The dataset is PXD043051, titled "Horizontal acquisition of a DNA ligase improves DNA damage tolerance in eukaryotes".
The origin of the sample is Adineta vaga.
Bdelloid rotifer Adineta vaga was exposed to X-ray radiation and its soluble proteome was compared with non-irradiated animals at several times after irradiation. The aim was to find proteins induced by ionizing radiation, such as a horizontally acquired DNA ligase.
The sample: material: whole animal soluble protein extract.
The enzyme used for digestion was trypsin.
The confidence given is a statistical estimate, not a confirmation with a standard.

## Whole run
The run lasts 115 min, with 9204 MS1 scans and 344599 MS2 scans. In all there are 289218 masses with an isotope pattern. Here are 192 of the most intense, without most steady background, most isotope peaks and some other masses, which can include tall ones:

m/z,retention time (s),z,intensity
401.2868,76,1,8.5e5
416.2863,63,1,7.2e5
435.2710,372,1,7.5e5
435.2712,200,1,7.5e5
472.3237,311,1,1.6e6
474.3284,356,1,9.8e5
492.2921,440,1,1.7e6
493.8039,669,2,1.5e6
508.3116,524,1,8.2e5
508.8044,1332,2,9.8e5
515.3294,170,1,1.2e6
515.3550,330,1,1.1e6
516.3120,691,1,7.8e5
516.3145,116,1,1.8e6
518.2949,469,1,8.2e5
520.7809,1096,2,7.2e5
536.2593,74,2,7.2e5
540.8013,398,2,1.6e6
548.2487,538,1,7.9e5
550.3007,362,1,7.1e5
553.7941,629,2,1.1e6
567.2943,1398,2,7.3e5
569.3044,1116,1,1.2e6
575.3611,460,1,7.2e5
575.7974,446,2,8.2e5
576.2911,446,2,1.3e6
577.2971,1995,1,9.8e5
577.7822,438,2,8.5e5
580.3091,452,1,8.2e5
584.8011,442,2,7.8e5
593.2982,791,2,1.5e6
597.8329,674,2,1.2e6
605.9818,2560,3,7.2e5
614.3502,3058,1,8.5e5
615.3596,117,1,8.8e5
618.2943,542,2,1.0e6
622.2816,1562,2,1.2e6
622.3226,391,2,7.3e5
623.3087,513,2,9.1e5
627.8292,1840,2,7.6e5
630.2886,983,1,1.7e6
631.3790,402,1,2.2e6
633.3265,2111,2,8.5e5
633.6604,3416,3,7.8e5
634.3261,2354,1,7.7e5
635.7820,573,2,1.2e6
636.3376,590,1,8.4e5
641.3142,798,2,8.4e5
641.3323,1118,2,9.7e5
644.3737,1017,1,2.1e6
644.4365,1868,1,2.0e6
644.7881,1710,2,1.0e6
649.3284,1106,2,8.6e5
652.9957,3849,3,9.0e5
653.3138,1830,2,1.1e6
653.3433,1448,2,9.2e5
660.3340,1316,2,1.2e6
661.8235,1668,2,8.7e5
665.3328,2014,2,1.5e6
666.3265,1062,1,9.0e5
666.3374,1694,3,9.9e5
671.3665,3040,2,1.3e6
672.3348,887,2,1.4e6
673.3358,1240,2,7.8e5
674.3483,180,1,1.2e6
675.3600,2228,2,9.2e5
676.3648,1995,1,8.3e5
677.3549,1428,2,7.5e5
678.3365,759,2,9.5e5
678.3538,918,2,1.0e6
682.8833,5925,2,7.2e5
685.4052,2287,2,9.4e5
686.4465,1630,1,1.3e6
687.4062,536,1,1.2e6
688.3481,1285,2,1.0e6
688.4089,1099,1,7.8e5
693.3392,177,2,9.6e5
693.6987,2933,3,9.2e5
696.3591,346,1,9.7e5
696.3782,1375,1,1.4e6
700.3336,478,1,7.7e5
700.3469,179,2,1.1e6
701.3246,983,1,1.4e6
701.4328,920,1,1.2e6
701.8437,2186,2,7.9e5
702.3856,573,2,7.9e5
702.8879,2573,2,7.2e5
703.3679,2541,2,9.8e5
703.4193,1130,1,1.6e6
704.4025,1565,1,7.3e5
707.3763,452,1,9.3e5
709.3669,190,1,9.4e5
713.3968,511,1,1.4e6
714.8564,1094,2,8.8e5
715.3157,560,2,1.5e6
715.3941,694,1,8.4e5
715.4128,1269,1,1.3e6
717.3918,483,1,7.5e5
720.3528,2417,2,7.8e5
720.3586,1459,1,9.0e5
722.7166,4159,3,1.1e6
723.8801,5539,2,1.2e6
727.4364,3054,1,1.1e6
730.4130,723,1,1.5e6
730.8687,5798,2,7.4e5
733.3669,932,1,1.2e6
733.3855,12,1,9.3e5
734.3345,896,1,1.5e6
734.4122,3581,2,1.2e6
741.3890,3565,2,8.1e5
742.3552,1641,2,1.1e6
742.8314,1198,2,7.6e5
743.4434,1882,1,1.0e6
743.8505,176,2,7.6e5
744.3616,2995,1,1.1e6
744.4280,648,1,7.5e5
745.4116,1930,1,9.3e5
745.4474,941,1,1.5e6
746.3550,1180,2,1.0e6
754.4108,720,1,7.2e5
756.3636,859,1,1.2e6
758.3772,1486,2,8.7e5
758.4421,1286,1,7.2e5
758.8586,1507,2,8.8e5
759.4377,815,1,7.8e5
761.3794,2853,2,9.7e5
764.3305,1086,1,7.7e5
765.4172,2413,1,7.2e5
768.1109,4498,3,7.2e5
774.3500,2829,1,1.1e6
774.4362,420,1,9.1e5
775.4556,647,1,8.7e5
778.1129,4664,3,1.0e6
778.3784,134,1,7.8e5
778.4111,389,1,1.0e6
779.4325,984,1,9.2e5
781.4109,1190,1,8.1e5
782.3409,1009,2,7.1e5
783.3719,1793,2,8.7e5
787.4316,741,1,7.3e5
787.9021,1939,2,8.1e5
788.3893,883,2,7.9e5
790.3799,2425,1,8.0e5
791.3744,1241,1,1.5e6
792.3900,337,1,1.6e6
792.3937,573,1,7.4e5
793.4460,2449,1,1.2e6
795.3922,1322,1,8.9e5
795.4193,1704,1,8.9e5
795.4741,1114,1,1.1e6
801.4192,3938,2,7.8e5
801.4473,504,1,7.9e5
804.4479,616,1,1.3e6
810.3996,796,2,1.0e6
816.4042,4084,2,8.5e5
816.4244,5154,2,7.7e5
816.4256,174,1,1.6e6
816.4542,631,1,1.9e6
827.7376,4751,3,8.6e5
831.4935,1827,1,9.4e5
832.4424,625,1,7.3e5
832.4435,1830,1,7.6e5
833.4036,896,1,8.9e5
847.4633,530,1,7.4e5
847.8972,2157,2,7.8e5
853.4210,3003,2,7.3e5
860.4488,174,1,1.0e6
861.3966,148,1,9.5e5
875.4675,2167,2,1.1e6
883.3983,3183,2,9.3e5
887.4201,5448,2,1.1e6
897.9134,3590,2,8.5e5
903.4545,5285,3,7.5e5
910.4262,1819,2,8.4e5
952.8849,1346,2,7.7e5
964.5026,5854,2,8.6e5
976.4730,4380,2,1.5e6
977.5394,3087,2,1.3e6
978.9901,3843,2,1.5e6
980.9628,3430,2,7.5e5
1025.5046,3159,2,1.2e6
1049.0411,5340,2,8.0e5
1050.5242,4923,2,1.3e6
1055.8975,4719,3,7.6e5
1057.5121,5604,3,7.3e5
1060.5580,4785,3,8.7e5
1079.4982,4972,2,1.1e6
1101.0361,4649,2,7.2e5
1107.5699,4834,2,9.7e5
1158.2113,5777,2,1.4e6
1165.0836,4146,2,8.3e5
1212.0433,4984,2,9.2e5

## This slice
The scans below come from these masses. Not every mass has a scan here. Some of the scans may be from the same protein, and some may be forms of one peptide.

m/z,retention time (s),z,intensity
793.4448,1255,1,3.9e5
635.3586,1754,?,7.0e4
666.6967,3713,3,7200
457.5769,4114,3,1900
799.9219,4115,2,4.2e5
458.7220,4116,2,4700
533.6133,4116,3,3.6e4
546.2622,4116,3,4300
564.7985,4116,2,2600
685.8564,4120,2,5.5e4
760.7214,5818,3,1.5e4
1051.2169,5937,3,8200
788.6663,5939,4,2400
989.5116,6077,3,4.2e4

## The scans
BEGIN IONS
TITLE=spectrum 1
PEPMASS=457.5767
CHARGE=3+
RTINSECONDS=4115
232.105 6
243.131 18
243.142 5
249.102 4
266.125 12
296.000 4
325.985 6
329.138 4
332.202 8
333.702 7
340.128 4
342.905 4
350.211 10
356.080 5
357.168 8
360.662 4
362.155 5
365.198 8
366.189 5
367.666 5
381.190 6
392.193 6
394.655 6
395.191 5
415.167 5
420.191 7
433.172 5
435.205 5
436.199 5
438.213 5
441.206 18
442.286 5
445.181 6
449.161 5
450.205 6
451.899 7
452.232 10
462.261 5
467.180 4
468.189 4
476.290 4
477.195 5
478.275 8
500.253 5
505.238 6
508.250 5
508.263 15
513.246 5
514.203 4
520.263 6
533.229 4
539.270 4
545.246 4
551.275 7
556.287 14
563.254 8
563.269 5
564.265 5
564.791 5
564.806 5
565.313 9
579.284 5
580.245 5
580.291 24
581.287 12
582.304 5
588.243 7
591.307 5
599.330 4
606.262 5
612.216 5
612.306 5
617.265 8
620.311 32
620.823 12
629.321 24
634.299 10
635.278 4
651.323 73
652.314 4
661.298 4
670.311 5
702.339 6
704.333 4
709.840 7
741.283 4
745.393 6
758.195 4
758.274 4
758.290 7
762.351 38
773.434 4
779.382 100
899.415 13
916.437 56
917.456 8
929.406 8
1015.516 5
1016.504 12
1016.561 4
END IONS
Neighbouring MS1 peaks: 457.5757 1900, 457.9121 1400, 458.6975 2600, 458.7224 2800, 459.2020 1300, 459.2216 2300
Peak annotations:
b2	243.131
HQ internal	266.125
VHQ internal	365.198
y3-NH3	435.205
y7-NH3 2+	450.205
precursor-NH3 3+	451.899
y3	452.232
y8 2+	508.263
y9-NH3 2+	556.287
y4-NH3	563.254
y9 2+	564.806
y4	580.291
y10-H2O 2+	620.311
y10-NH3 2+	620.823
y10 2+	629.321
y5-NH3	634.299
y5	651.323
y6-NH3	762.351
b7-H2O	773.434
y6	779.382
y7-NH3	899.415
y7	916.437
y8	1015.516
b9-NH3	1016.504
Peptide: LELVHQAQNYR
Est. probability: 0.99
Alternative assignments: none

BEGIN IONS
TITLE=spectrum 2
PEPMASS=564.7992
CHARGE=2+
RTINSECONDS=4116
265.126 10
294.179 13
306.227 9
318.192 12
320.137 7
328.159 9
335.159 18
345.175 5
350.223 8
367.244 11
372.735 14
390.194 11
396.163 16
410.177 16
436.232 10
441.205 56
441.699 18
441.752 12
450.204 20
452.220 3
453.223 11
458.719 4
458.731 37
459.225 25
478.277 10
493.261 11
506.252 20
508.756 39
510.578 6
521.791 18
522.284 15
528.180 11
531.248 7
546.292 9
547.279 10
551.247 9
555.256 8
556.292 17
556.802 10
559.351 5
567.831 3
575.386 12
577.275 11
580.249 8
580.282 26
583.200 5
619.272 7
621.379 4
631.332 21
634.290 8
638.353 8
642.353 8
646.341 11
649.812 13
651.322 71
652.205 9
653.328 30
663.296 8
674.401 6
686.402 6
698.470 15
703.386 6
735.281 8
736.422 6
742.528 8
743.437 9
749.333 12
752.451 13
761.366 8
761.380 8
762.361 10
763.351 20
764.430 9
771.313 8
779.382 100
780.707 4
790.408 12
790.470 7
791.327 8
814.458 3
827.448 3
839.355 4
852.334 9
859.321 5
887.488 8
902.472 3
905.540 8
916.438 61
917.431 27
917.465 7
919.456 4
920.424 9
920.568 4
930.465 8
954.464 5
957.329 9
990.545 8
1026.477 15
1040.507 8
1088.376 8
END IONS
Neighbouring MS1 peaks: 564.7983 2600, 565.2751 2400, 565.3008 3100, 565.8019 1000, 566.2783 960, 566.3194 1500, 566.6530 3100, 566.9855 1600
Relative to scan 1, the neutral mass is about 242.12 Da lighter. Shared peaks include scan 1's y4, y5, y6 and y7.
Peak annotations:
QAQ internal	328.159
b3	350.223
y6 2+	390.194
VHQA internal	436.232
y7-NH3 2+	450.204
y3	452.220
y7 2+	458.719
b4	478.277
precursor-NH3 2+	556.292
y4	580.282
y5-NH3	634.290
y5	651.322
y6-NH3	762.361
y6	779.382
y7	916.438
b8	954.464
Peptide: LVHQAQNYR
Est. probability: 0.99
Alternative assignments: none

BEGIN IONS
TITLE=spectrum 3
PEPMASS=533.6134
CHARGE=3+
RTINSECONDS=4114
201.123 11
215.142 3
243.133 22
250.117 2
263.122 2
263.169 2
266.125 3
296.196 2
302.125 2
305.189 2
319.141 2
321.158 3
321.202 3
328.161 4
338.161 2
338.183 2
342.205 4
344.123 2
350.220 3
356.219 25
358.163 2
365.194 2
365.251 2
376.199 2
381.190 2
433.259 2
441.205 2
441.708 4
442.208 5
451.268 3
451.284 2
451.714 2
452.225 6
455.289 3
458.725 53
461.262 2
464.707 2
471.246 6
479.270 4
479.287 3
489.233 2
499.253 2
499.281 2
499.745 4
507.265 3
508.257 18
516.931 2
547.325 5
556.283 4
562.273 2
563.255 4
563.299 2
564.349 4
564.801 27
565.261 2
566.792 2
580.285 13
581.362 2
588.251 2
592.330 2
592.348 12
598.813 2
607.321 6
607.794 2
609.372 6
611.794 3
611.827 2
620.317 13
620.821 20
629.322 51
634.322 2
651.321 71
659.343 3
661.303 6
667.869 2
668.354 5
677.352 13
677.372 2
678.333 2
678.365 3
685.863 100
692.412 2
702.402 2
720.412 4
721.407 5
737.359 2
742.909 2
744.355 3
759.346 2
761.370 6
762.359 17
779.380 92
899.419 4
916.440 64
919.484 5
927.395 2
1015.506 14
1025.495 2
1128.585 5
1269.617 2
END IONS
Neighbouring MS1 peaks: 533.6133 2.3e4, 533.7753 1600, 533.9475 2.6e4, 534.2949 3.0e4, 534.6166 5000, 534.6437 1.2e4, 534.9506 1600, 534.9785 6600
Compared with scan 1, this peptide measures about 228.11 Da heavier. Recurring here: scan 1's y4, y5, y6, y7, y8, y8 2+, y9 2+ and y10 2+. Shifted by that mass: that scan's b2 to 471.246 (b4 here).
Peak annotations:
a2	201.123
LE internal	243.133
HQ internal	266.125
y2-NH3	321.158
QAQ internal	328.161
y2	338.183
b3	342.205
LVH internal	350.220
ILE internal	356.219
VHQ internal	365.194
QAQN internal	442.208
y3	452.225
LELV internal	455.289
y7 2+	458.725
b4	471.246
y8-NH3 2+	499.745
y8 2+	508.257
y9-NH3 2+	556.283
y4-H2O	562.273
y4-NH3	563.255
y9 2+	564.801
y4	580.285
y10-H2O 2+	620.317
y10-H2O 2+ 13C	620.821
y10 2+	629.322
y5	651.321
y11-NH3 2+	677.352
y11 2+	685.863
y6-NH3	762.359
y6	779.380
y7-NH3	899.419
y7	916.440
y8	1015.506
y9	1128.585
Peptide: DILELVHQAQNYR
Est. probability: 0.99
Alternative assignments: none

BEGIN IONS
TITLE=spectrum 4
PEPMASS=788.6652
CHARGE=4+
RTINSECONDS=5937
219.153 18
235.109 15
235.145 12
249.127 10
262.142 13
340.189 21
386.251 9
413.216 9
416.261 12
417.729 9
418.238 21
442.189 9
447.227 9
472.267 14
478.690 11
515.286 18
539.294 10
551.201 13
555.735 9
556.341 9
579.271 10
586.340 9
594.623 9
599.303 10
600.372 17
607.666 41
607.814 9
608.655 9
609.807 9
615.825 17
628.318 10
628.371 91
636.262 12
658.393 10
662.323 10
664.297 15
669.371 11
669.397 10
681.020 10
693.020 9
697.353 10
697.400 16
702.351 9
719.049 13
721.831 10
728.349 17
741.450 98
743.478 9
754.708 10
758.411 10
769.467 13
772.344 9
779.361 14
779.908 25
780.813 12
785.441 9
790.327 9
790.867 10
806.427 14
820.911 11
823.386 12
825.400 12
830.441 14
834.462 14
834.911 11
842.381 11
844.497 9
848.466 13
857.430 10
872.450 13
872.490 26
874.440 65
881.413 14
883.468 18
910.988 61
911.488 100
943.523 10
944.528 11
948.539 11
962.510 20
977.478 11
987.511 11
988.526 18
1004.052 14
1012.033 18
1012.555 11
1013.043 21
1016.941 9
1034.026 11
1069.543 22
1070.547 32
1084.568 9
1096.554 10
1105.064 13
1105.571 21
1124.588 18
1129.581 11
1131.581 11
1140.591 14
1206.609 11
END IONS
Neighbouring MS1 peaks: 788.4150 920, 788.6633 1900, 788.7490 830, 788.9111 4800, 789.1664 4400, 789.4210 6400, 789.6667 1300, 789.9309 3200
Peak annotations:
y2	262.142
PIE internal	340.189
b9 2+	472.267
b5	515.286
a6	600.372
y15 3+	607.666
b12 2+	615.825
y10 2+	628.318
b6	628.371
y5	664.297
PIEILM internal	697.400
b7	741.450
a8	844.497
b8	872.490
y7	874.440
b17-H2O 2+	883.468
y15 2+	910.988
y15 2+ 13C	911.488
b9	943.523
b9 13C	944.528
y8	987.511
y17 2+	1012.033
y18 2+	1069.543
y19-NH3 2+	1096.554
y19 2+	1105.064
y19 2+ 13C	1105.571
y9	1124.588
b11	1129.581
y20-H2O 2+	1131.581
y20 2+	1140.591
Peptide: GKSELIIMAADTTPIEILMHLPLLC[Carbamidomethyl]EDK
Est. probability: 0.99
Alternative assignments: none

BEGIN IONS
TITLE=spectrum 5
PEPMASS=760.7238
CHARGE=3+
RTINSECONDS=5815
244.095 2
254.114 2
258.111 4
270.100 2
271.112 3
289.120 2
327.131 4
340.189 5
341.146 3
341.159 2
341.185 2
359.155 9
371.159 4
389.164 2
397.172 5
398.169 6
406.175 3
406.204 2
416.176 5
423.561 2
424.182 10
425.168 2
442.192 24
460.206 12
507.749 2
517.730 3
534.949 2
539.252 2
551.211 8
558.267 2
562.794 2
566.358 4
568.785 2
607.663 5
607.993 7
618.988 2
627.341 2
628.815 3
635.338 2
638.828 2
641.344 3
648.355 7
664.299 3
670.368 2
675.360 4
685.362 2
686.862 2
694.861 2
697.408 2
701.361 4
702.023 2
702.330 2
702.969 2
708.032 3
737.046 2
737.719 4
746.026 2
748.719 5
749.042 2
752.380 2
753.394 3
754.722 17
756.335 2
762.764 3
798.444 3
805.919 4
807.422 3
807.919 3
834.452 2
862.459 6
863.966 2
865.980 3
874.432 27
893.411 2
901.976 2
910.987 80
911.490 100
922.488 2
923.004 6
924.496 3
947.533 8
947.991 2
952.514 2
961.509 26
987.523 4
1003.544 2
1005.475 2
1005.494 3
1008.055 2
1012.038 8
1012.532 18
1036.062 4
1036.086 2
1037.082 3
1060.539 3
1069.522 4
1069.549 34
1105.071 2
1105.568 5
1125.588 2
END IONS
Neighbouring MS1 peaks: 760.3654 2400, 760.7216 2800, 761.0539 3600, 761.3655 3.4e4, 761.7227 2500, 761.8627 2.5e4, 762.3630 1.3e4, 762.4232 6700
Against scan 4, this peptide measures about 871.48 Da lighter. The peaks in common include scan 4's y5, y7, y8, y15 2+, y17 2+, y18 2+ and y19 2+.
Peak annotations:
b3	258.111
PIE internal	340.189
b4-H2O	341.146
b4	359.155
b5-H2O	442.192
b5	460.206
b6-H2O	539.252
y4	551.211
y9 2+	562.794
PIEIL internal	566.358
y5	664.299
b13-H2O 2+	694.861
y19 3+	737.046
precursor-H2O 3+	754.722
y13 2+	805.919
y14 2+	862.459
y7	874.432
y15-H2O 2+	901.976
y15 2+	910.987
y15 2+ 13C	911.490
y16-H2O 2+	952.514
y16 2+	961.509
y8	987.523
y17 2+	1012.038
y17 2+ 13C	1012.532
y18-H2O 2+	1060.539
y18 2+	1069.549
y19 2+	1105.071
y19 2+ 13C	1105.568
Peptide: AADTTPIEILMHLPLLC[Carbamidomethyl]EDK
Est. probability: 0.99
Alternative assignments: none

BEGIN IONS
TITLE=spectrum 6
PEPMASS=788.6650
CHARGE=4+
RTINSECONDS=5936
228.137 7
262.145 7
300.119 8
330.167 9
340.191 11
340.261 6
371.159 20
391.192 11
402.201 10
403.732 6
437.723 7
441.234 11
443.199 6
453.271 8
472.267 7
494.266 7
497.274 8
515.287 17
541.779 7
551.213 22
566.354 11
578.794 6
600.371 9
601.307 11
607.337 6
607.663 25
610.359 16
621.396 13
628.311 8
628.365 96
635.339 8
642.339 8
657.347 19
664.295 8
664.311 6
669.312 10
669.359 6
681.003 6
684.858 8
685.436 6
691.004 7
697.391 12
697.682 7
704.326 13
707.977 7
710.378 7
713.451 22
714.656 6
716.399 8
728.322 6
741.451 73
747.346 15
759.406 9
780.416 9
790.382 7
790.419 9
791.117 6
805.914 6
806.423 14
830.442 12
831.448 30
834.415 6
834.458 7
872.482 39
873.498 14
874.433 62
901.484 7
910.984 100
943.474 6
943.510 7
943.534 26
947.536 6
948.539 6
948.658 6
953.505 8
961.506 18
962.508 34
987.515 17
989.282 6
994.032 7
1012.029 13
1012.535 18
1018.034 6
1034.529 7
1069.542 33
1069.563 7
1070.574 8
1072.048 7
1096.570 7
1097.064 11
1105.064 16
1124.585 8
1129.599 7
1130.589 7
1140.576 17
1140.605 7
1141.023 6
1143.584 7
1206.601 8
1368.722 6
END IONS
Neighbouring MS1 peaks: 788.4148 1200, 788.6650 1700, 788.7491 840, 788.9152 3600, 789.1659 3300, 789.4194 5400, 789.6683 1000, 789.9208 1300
The same precursor as scan 4 and at about the same time. Recurring here: scan 4's y9, y10 2+, y15 2+, y15 3+, y17 2+, y18 2+, y19 2+ and y20 2+.
Peak annotations:
y2	262.145
SEL internal	330.167
LII internal	340.261
b4	402.201
y7 2+	437.723
TPIE internal	441.234
PIEI internal	453.271
b9 2+	472.267
y8 2+	494.266
b5-H2O	497.274
b5	515.287
y4	551.213
PIEIL internal	566.354
a6	600.371
y15 3+	607.663
b6-H2O	610.359
y10 2+	628.311
b6	628.365
b13-H2O 2+	657.347
y5	664.295
y11 2+	684.858
PIEILM internal	697.391
a7	713.451
b7	741.451
y13 2+	805.914
b8	872.482
y7	874.433
y15 2+	910.984
b9	943.534
y16 2+	961.506
y8	987.515
y17 2+	1012.029
y17 2+ 13C	1012.535
y18 2+	1069.542
y19-NH3 2+	1096.570
y19-NH3 2+ 13C	1097.064
y19 2+	1105.064
y9	1124.585
b11	1129.599
b21-H2O 2+	1130.589
y20 2+	1140.576
y11	1368.722
Peptide: GKSELIIMAADTTPIEILMHLPLLC[Carbamidomethyl]EDK
Est. probability: 0.99
Alternative assignments: none

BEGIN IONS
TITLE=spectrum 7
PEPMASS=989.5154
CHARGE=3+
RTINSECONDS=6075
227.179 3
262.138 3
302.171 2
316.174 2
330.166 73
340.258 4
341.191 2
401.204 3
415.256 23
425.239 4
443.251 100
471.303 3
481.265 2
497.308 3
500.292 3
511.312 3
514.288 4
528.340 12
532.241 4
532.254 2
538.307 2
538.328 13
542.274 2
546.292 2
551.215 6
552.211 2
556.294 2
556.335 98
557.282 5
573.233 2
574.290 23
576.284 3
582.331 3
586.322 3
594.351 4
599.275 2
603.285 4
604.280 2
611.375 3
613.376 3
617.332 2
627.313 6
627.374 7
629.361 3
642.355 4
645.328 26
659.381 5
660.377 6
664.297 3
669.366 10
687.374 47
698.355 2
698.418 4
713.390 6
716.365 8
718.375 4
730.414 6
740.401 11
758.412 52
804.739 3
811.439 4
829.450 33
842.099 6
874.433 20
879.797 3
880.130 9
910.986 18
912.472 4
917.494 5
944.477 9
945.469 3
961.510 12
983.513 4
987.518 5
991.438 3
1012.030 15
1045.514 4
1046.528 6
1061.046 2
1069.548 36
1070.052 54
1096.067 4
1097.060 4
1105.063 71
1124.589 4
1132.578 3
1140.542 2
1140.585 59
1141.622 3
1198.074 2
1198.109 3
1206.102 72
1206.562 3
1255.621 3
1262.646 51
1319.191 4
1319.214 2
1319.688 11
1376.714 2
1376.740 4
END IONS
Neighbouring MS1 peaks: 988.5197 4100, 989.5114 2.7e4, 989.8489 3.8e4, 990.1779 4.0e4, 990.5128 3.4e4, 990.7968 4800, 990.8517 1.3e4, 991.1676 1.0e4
Compared with scan 6, the neutral mass is about 185.11 Da lighter. Recurring here: that scan's y7, y8, y15 2+, y16 2+, y17 2+, y18 2+, y19 2+ and y20 2+. Moved by the same mass: scan 6's b6 to 443.251 (b4 here), b7 to 556.335 (b5 here), b8 to 687.374 (b6 here), b9 to 758.412 (b7 here), b11 to 944.477 (b9 here).
Peak annotations:
y2	262.138
a3	302.171
b3	330.166
LII internal	340.258
a4	415.256
b4-H2O	425.239
b4	443.251
LIIM internal	471.303
a5	528.340
b5-H2O	538.328
y4	551.215
b5	556.335
a6	659.381
y5	664.297
b6-H2O	669.366
b6	687.374
a7	730.414
b7-H2O	740.401
b7	758.412
b8-H2O	811.439
b8	829.450
y7	874.433
y23 3+	879.797
y15 2+	910.986
y24 3+	917.494
b9	944.477
y16 2+	961.510
precursor-H2O 3+	983.513
y8	987.518
y17 2+	1012.030
b10	1045.514
y18 2+	1069.548
y18 2+ 13C	1070.052
y19-H2O 2+	1096.067
y19 2+	1105.063
y20 2+	1140.585
y21 2+	1206.102
y10	1255.621
y22 2+	1262.646
y23 2+	1319.191
y23 2+ 13C	1319.688
Peptide: SELIIMAADTTPIEILMHLPLLC[Carbamidomethyl]EDK
Est. probability: 0.99
Alternative assignments: none

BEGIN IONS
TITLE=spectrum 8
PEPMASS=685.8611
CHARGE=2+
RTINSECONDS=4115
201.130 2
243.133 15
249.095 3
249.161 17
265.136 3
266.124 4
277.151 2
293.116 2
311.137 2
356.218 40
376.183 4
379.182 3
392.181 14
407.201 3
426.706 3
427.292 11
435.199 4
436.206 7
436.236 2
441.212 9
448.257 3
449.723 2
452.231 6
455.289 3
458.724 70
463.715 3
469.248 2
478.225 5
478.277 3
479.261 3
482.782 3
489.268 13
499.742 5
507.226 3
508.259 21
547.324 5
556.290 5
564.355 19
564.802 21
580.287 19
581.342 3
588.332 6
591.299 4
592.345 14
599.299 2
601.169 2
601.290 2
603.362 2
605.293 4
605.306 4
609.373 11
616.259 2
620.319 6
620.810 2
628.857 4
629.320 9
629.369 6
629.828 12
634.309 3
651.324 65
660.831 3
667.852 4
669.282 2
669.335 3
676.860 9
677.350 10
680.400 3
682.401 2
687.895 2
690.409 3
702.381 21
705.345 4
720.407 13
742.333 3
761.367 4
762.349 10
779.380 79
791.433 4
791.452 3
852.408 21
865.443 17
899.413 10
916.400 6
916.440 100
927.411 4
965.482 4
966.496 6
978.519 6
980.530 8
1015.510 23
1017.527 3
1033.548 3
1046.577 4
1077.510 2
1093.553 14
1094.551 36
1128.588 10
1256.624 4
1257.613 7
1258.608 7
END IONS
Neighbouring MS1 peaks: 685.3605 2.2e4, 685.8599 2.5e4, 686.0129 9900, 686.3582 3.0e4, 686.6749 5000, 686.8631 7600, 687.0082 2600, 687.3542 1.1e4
The same neutral mass as scan 1, at another charge and at about the same time. Shared peaks include scan 1's y4, y5, y6, y7, y8, y8 2+, y9 2+ and y10 2+.
Peak annotations:
b2	243.133
HQ internal	266.124
b3	356.218
a4	427.292
y3-NH3	435.199
y3	452.231
b4	455.289
y7 2+	458.724
LVHQ internal	478.277
ELVH internal	479.261
y8-NH3 2+	499.742
y8 2+	508.259
y9-NH3 2+	556.290
a5	564.355
y9 2+	564.802
y4	580.287
b5	592.345
y10-H2O 2+	620.319
y10-NH3 2+	620.810
y10 2+	629.320
y10 2+ 13C	629.828
y5	651.324
precursor-H2O 2+	676.860
precursor-NH3 2+	677.350
b6-H2O	702.381
b6	720.407
y6-NH3	762.349
y6	779.380
b7	791.433
y7-NH3	899.413
y7	916.440
y8	1015.510
b9	1033.548
y9	1128.588
Peptide: LELVHQAQNYR
Est. probability: 0.99
Alternative assignments: none

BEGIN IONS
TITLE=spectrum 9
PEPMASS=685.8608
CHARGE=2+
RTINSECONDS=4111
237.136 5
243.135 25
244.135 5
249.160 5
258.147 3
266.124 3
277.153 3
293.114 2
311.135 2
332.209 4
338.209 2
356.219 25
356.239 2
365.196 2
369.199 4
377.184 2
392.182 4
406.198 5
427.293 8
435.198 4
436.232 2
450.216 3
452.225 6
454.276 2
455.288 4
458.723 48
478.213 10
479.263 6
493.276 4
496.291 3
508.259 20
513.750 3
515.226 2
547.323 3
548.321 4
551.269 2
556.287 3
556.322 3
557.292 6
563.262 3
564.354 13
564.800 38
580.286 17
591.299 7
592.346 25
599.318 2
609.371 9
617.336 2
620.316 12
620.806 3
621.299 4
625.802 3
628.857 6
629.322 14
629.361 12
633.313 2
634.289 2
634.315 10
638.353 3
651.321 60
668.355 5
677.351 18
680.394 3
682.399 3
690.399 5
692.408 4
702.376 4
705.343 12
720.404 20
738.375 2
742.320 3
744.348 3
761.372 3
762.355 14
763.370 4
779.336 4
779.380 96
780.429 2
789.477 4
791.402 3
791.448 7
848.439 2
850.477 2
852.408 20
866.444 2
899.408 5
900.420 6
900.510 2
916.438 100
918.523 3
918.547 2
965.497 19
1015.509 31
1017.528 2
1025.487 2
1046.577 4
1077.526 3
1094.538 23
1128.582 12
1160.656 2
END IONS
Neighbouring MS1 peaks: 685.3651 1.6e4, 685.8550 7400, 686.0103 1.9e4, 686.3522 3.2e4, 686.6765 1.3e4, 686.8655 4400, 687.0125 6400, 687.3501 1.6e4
Same precursor as scan 8 and at about the same time. The peaks in common include scan 8's y6, y7, y7 2+, y8, y8 2+, y9, y9 2+ and y10 2+.
Peak annotations:
VH internal	237.136
b2	243.135
HQ internal	266.124
b3-H2O	338.209
b3	356.219
VHQ internal	365.196
a4	427.293
y3-NH3	435.198
VHQA internal	436.232
y7-NH3 2+	450.216
y3	452.225
b4	455.288
y7 2+	458.723
ELVH internal	479.263
y8 2+	508.259
y9-NH3 2+	556.287
y4-NH3	563.262
a5	564.354
y9 2+	564.800
y4	580.286
b5	592.346
y10-H2O 2+	620.316
y10-NH3 2+	620.806
y10 2+	629.322
y5-NH3	634.289
y5	651.321
precursor-NH3 2+	677.351
a6	692.408
b6	720.404
y6-NH3	762.355
y6	779.380
b7	791.448
y7-NH3	899.408
y7	916.438
y8	1015.509
y9	1128.582
Peptide: LELVHQAQNYR
Est. probability: 0.99
Alternative assignments: none

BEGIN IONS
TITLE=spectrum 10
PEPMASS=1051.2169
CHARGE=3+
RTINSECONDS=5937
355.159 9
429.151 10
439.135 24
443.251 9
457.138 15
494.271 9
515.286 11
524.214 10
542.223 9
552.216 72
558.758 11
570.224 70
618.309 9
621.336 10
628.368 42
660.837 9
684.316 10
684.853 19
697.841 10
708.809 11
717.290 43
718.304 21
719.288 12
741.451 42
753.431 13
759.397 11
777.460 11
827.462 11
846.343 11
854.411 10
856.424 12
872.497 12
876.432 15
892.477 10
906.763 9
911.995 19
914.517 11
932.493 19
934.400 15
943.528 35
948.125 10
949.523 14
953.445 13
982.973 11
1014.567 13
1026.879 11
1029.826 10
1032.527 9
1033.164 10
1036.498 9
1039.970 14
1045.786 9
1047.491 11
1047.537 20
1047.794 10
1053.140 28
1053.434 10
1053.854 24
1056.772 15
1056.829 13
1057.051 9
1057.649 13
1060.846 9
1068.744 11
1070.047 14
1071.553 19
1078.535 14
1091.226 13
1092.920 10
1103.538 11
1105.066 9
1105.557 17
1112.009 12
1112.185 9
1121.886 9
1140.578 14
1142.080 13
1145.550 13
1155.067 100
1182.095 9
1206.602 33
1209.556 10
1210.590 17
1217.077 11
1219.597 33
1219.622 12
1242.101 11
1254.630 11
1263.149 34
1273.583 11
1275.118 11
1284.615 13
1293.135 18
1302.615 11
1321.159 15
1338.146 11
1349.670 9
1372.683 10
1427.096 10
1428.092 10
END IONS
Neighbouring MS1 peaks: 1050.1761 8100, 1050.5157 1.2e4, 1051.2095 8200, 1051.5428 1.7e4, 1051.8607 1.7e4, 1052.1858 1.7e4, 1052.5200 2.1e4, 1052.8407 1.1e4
The same neutral mass as scan 6, in a different charge state and at about the same time. Recurring here: that scan's b5, b6, b7, b8, b9, y11 2+, y19 2+ and y20 2+.
Peak annotations:
b5	515.286
b6	628.368
y11 2+	684.853
b7	741.451
y7-H2O	856.424
b8	872.497
b17 2+	892.477
b9	943.528
b10	1014.567
y19 2+	1105.066
y20 2+	1140.578
Peptide: GKSELIIMAADTTPIEILMHLPLLC[Carbamidomethyl]EDK
Est. probability: 0.90
Alternative assignments: none

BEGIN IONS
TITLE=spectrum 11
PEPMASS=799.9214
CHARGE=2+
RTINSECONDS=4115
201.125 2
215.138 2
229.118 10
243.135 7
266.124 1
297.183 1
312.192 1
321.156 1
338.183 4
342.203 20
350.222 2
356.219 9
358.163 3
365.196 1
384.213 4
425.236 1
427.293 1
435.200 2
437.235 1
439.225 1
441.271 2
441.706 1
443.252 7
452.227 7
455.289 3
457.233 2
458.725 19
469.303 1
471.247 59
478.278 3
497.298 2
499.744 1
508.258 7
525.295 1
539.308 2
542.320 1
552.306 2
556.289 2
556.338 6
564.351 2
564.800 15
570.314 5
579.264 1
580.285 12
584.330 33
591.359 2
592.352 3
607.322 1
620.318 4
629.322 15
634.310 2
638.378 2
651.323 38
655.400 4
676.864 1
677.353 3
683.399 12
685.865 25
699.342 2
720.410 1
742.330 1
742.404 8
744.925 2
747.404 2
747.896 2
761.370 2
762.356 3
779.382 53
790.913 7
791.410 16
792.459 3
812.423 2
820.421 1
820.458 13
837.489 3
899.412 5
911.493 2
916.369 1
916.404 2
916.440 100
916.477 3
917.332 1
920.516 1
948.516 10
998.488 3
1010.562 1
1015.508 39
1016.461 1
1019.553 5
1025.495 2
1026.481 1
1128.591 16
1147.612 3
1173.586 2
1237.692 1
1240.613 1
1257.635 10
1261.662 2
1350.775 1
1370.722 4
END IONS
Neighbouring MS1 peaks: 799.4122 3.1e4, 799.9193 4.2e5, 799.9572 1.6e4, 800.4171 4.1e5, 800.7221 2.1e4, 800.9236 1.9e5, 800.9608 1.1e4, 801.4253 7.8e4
Same neutral mass as scan 3, in a different charge state and at about the same time. Shared peaks include scan 3's y7, y7 2+, y8, y8 2+, y9, y9 2+, y10 2+ and y11 2+.
Peak annotations:
a2	201.125
LE-CO internal	215.138
b2	229.118
LE internal	243.135
HQ internal	266.124
y2-NH3	321.156
y2	338.183
b3	342.203
LVH internal	350.222
ILE internal	356.219
VHQ internal	365.196
y3-NH3	435.200
a4	443.252
y3	452.227
LELV internal	455.289
y7 2+	458.725
ILEL internal	469.303
b4	471.247
LVHQ internal	478.278
y8-NH3 2+	499.744
y8 2+	508.258
y9-NH3 2+	556.289
a5	556.338
y9 2+	564.800
y4	580.285
b5	584.330
y10-H2O 2+	620.318
y10 2+	629.322
y5	651.323
a6	655.400
y11-H2O 2+	676.864
y11-NH3 2+	677.353
b6	683.399
y11 2+	685.865
y12 2+	742.404
y6-NH3	762.356
y6	779.382
precursor-H2O 2+	790.913
precursor-NH3 2+	791.410
a7	792.459
b7	820.458
y7-NH3	899.412
y7	916.440
a8	920.516
b8	948.516
y8-NH3	998.488
y8	1015.508
b9	1019.553
y9	1128.591
b10	1147.612
y10-NH3	1240.613
y10	1257.635
b11	1261.662
y11	1370.722
Peptide: DILELVHQAQNYR
Est. probability: 0.99
Alternative assignments: none

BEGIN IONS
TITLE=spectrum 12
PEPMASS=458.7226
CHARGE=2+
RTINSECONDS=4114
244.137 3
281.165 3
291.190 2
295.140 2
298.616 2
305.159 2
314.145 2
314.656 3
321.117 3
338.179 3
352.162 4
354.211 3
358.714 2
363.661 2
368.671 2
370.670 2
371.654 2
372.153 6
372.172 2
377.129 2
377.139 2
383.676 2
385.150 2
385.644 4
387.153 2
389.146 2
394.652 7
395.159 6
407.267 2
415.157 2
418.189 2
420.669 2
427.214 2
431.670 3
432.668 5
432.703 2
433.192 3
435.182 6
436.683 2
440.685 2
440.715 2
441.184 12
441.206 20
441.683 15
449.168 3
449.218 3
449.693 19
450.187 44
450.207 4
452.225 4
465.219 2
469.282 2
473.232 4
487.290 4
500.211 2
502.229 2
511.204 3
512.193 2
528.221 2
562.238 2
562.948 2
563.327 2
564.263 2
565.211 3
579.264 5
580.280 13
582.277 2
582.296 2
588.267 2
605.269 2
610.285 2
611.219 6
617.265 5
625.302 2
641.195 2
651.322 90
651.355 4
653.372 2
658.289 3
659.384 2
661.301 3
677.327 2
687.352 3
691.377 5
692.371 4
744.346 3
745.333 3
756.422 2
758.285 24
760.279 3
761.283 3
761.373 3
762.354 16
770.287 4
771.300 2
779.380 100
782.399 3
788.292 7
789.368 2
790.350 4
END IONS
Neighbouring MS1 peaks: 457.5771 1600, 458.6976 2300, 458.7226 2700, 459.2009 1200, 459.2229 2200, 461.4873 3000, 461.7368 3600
Against scan 2, this peptide measures about 212.15 Da lighter. The two peak together, so the shorter may have broken off the longer in the ion source. Recurring here: scan 2's y3, y4, y5 and y6.
Peak annotations:
AQN internal	314.145
y2	338.179
precursor-NH3 2+	450.207
y3	452.225
b4	465.219
b5-NH3	562.238
b5	579.264
y4	580.280
y5	651.322
y6-NH3	762.354
y6	779.380
Peptide: HQAQNYR
Est. probability: 0.95
Alternative assignments: none

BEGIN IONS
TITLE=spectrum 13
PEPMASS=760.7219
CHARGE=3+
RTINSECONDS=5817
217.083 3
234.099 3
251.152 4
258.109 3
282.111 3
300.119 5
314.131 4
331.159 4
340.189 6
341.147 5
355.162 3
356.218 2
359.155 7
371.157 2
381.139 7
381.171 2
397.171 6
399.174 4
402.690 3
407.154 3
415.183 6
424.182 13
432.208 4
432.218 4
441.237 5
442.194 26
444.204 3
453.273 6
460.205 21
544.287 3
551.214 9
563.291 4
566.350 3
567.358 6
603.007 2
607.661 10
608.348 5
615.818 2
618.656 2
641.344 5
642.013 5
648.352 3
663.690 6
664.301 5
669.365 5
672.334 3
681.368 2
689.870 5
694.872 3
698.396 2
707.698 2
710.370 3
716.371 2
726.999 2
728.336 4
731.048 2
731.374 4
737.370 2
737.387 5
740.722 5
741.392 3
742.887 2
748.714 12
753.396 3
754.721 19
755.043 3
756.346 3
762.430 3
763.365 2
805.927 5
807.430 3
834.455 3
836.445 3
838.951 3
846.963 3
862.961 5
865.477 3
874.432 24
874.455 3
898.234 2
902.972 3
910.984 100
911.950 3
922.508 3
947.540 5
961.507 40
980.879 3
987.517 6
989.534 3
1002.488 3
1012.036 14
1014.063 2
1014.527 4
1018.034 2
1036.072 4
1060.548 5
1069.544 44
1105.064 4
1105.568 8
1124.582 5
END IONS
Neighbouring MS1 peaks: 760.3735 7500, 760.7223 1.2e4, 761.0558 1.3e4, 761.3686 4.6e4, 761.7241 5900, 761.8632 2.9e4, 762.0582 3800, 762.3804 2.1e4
The same precursor as scan 5 and at about the same time. Shared peaks include that scan's y7, y8, y13 2+, y15 2+, y16 2+, y17 2+, y18 2+ and y19 2+.
Peak annotations:
DT internal	217.083
HL internal	251.152
b3	258.109
a4	331.159
PIE internal	340.189
b4-H2O	341.147
IEI internal	356.218
b4	359.155
DTTP internal	415.183
a5	432.208
TPIE internal	441.237
b5-H2O	442.194
PIEI internal	453.273
b5	460.205
y4	551.214
y5	664.301
b13-H2O 2+	694.872
y12 2+	741.392
precursor-H2O 3+	754.721
precursor-NH3 3+	755.043
y13 2+	805.927
b16 2+	865.477
y7	874.432
y15 2+	910.984
y16 2+	961.507
y8	987.517
y17 2+	1012.036
y18-H2O 2+	1060.548
y18 2+	1069.544
y19 2+	1105.064
y19 2+ 13C	1105.568
y9	1124.582
Peptide: AADTTPIEILMHLPLLC[Carbamidomethyl]EDK
Est. probability: 0.99
Alternative assignments: none

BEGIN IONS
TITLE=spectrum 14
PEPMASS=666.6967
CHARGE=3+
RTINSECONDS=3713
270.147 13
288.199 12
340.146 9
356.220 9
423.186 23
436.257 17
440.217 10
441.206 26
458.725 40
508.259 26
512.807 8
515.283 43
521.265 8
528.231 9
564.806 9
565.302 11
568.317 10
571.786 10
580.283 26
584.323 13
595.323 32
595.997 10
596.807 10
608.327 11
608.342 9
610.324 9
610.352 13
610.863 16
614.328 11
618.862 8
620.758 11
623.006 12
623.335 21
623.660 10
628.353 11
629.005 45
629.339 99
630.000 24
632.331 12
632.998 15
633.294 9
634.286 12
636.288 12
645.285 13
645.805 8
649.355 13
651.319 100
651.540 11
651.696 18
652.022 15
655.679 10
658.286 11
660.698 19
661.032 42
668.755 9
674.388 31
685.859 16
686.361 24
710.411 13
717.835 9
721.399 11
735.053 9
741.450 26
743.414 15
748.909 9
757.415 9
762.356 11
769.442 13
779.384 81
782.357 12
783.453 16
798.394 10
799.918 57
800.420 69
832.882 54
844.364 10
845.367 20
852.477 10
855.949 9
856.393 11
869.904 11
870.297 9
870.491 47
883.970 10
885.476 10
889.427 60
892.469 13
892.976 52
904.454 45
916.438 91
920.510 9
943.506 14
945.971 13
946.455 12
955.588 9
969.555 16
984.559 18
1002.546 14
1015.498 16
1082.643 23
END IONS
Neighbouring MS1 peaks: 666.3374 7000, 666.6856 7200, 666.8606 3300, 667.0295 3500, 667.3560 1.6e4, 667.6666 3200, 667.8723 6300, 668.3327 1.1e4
Compared with scan 11, the neutral mass is about 399.24 Da heavier. Shared peaks include scan 11's y5, y6, y7, y7 2+, y8, y8 2+, y9 2+ and y11 2+. Moved by the same mass: that scan's b3 to 741.450 (b6 here), b4 to 870.491 (b7 here), b6 to 1082.643 (b9 here).
Peak annotations:
ILE internal	356.220
y7 2+	458.725
y8 2+	508.259
b4	515.283
y9 2+	564.806
y4	580.283
y14 3+	595.323
b10 2+	610.352
y15 3+	629.005
y15 3+ 13C	629.339
y5-NH3	634.286
y5	651.319
precursor-H2O 3+	660.698
precursor-NH3 3+	661.032
b11 2+	674.388
y11 2+	685.859
y11 2+ 13C	686.361
b6	741.450
y6-NH3	762.356
y6	779.384
y13 2+	799.918
y13 2+ 13C	800.420
b7-H2O	852.477
b7	870.491
y14-NH3 2+	883.970
y14 2+	892.469
y7	916.438
y8	1015.498
b9	1082.643
Peptide: LTK[Carbamidomethyl]DILELVHQAQNYR
Est. probability: 0.90
Alternative assignments: none

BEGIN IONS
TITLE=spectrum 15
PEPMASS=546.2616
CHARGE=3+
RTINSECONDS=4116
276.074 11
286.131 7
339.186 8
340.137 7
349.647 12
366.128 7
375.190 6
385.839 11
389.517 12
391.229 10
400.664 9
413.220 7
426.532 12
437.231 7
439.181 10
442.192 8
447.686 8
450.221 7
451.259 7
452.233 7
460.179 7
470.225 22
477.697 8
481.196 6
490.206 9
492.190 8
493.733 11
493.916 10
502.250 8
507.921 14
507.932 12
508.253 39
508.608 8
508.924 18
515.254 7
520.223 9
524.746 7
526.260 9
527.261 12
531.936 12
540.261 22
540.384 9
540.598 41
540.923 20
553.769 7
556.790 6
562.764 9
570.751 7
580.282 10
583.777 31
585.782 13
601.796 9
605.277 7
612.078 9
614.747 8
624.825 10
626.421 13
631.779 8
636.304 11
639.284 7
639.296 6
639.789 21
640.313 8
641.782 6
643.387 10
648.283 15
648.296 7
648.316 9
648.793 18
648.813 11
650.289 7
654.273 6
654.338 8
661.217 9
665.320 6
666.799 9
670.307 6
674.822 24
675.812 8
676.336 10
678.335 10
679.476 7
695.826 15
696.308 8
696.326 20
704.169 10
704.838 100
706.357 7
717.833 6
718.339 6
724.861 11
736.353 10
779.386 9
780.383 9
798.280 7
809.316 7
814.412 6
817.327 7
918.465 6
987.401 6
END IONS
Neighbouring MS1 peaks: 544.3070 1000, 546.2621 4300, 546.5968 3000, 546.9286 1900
Relative to scan 11, the neutral mass is about 37.93 Da heavier. The peaks in common include scan 11's y3, y4, y6 and y8 2+. Shifted by that mass, divided by the ion's charge: that scan's y10 2+ to 648.296, y11 2+ to 704.838.
Peak annotations:
y3	452.233
y11 3+	470.225
b8 2+	493.733
y12 3+	507.921
y8 2+	508.253
precursor-H2O 3+	540.261
precursor-NH3 3+	540.598
y4	580.282
y10-H2O 2+	639.284
y10-NH3 2+	639.789
b11-NH3 2+	641.782
y10 2+	648.296
y11-H2O 2+	695.826
y11-NH3 2+	696.326
y11 2+	704.838
y6	779.386
y6 13C	780.383
Peptide: DILELVHQAQNYR, carrying a calcium ion in place of two protons (+37.947 Da) at an undetermined site
Est. probability: 0.90
Alternative assignments: none

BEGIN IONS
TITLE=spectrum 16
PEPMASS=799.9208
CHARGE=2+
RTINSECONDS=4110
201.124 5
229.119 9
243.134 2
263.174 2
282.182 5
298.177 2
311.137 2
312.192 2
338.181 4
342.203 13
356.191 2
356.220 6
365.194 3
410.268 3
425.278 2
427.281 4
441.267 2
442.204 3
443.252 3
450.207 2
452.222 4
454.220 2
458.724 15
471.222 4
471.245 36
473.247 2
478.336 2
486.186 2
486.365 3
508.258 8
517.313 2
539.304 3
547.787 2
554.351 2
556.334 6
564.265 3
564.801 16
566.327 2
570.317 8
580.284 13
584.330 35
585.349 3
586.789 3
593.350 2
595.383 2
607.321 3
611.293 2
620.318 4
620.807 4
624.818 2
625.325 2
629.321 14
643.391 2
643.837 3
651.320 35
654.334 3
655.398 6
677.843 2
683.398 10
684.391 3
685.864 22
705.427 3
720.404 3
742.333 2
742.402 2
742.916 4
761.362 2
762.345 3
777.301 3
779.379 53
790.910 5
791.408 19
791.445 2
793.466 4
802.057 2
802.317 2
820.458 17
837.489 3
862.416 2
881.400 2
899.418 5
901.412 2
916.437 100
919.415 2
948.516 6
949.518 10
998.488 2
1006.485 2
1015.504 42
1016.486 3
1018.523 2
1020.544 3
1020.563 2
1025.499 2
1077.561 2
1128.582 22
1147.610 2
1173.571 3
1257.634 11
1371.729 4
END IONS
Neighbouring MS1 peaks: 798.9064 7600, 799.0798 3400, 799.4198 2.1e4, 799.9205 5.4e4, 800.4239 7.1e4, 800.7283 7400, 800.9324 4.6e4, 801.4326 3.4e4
Same precursor as scan 11 and at about the same time. Shared peaks include scan 11's y8, y8 2+, y9, y9 2+, y10, y10 2+, y11 2+ and y12 2+.
Peak annotations:
a2	201.124
b2	229.119
LE internal	243.134
y2	338.181
b3	342.203
ILE internal	356.220
VHQ internal	365.194
QAQN internal	442.204
a4	443.252
y7-NH3 2+	450.207
y3	452.222
y7 2+	458.724
b4	471.245
y8 2+	508.258
a5	556.334
y9 2+	564.801
y4	580.284
b5	584.330
y10-H2O 2+	620.318
y10-NH3 2+	620.807
y10 2+	629.321
y5	651.320
a6	655.398
b6	683.398
y11 2+	685.864
y12 2+	742.402
y6	779.379
precursor-H2O 2+	790.910
precursor-NH3 2+	791.408
b7	820.458
y7-NH3	899.418
y7	916.437
b8	948.516
y8-NH3	998.488
y8	1015.504
y9	1128.582
b10	1147.610
y10	1257.634
Peptide: DILELVHQAQNYR
Est. probability: 0.99
Alternative assignments: none

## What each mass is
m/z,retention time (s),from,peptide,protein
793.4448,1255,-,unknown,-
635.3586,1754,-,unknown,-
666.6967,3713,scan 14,LTK[Carbamidomethyl]DILELVHQAQNYR,Ribosomal protein eL8/eL30/eS12/Gadd45 domain-containing protein (A0A813YWD1)
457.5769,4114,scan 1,LELVHQAQNYR,Ribosomal protein eL8/eL30/eS12/Gadd45 domain-containing protein (A0A813YWD1)
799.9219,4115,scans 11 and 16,DILELVHQAQNYR,Ribosomal protein eL8/eL30/eS12/Gadd45 domain-containing protein (A0A813YWD1)
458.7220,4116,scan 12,HQAQNYR,Ribosomal protein eL8/eL30/eS12/Gadd45 domain-containing protein (A0A813YWD1)
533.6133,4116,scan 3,DILELVHQAQNYR,Ribosomal protein eL8/eL30/eS12/Gadd45 domain-containing protein (A0A813YWD1)
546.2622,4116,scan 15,DILELVHQAQNYR with a calcium ion in place of two protons (+37.947 Da); the site is not settled,Ribosomal protein eL8/eL30/eS12/Gadd45 domain-containing protein (A0A813YWD1)
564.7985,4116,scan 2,LVHQAQNYR,Ribosomal protein eL8/eL30/eS12/Gadd45 domain-containing protein (A0A813YWD1)
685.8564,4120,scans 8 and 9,LELVHQAQNYR,Ribosomal protein eL8/eL30/eS12/Gadd45 domain-containing protein (A0A813YWD1)
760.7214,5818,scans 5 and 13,AADTTPIEILMHLPLLC[Carbamidomethyl]EDK,Ribosomal protein eL8/eL30/eS12/Gadd45 domain-containing protein (A0A813YWD1)
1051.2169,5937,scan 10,GKSELIIMAADTTPIEILMHLPLLC[Carbamidomethyl]EDK,Ribosomal protein eL8/eL30/eS12/Gadd45 domain-containing protein (A0A813YWD1)
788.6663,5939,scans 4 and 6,GKSELIIMAADTTPIEILMHLPLLC[Carbamidomethyl]EDK,Ribosomal protein eL8/eL30/eS12/Gadd45 domain-containing protein (A0A813YWD1)
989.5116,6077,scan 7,SELIIMAADTTPIEILMHLPLLC[Carbamidomethyl]EDK,Ribosomal protein eL8/eL30/eS12/Gadd45 domain-containing protein (A0A813YWD1)

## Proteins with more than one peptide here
- Scans 1, 2, 3, 4, 5, 6, 7, 8, 9, 10, 11, 12, 13, 14, 15 and 16: 8 peptides of Ribosomal protein eL8/eL30/eS12/Gadd45 domain-containing protein (BJG266_LOCUS42, A0A813YWD1, Adineta steineri). These scans cover residues 19-34 and 50-77 of its 129 residues.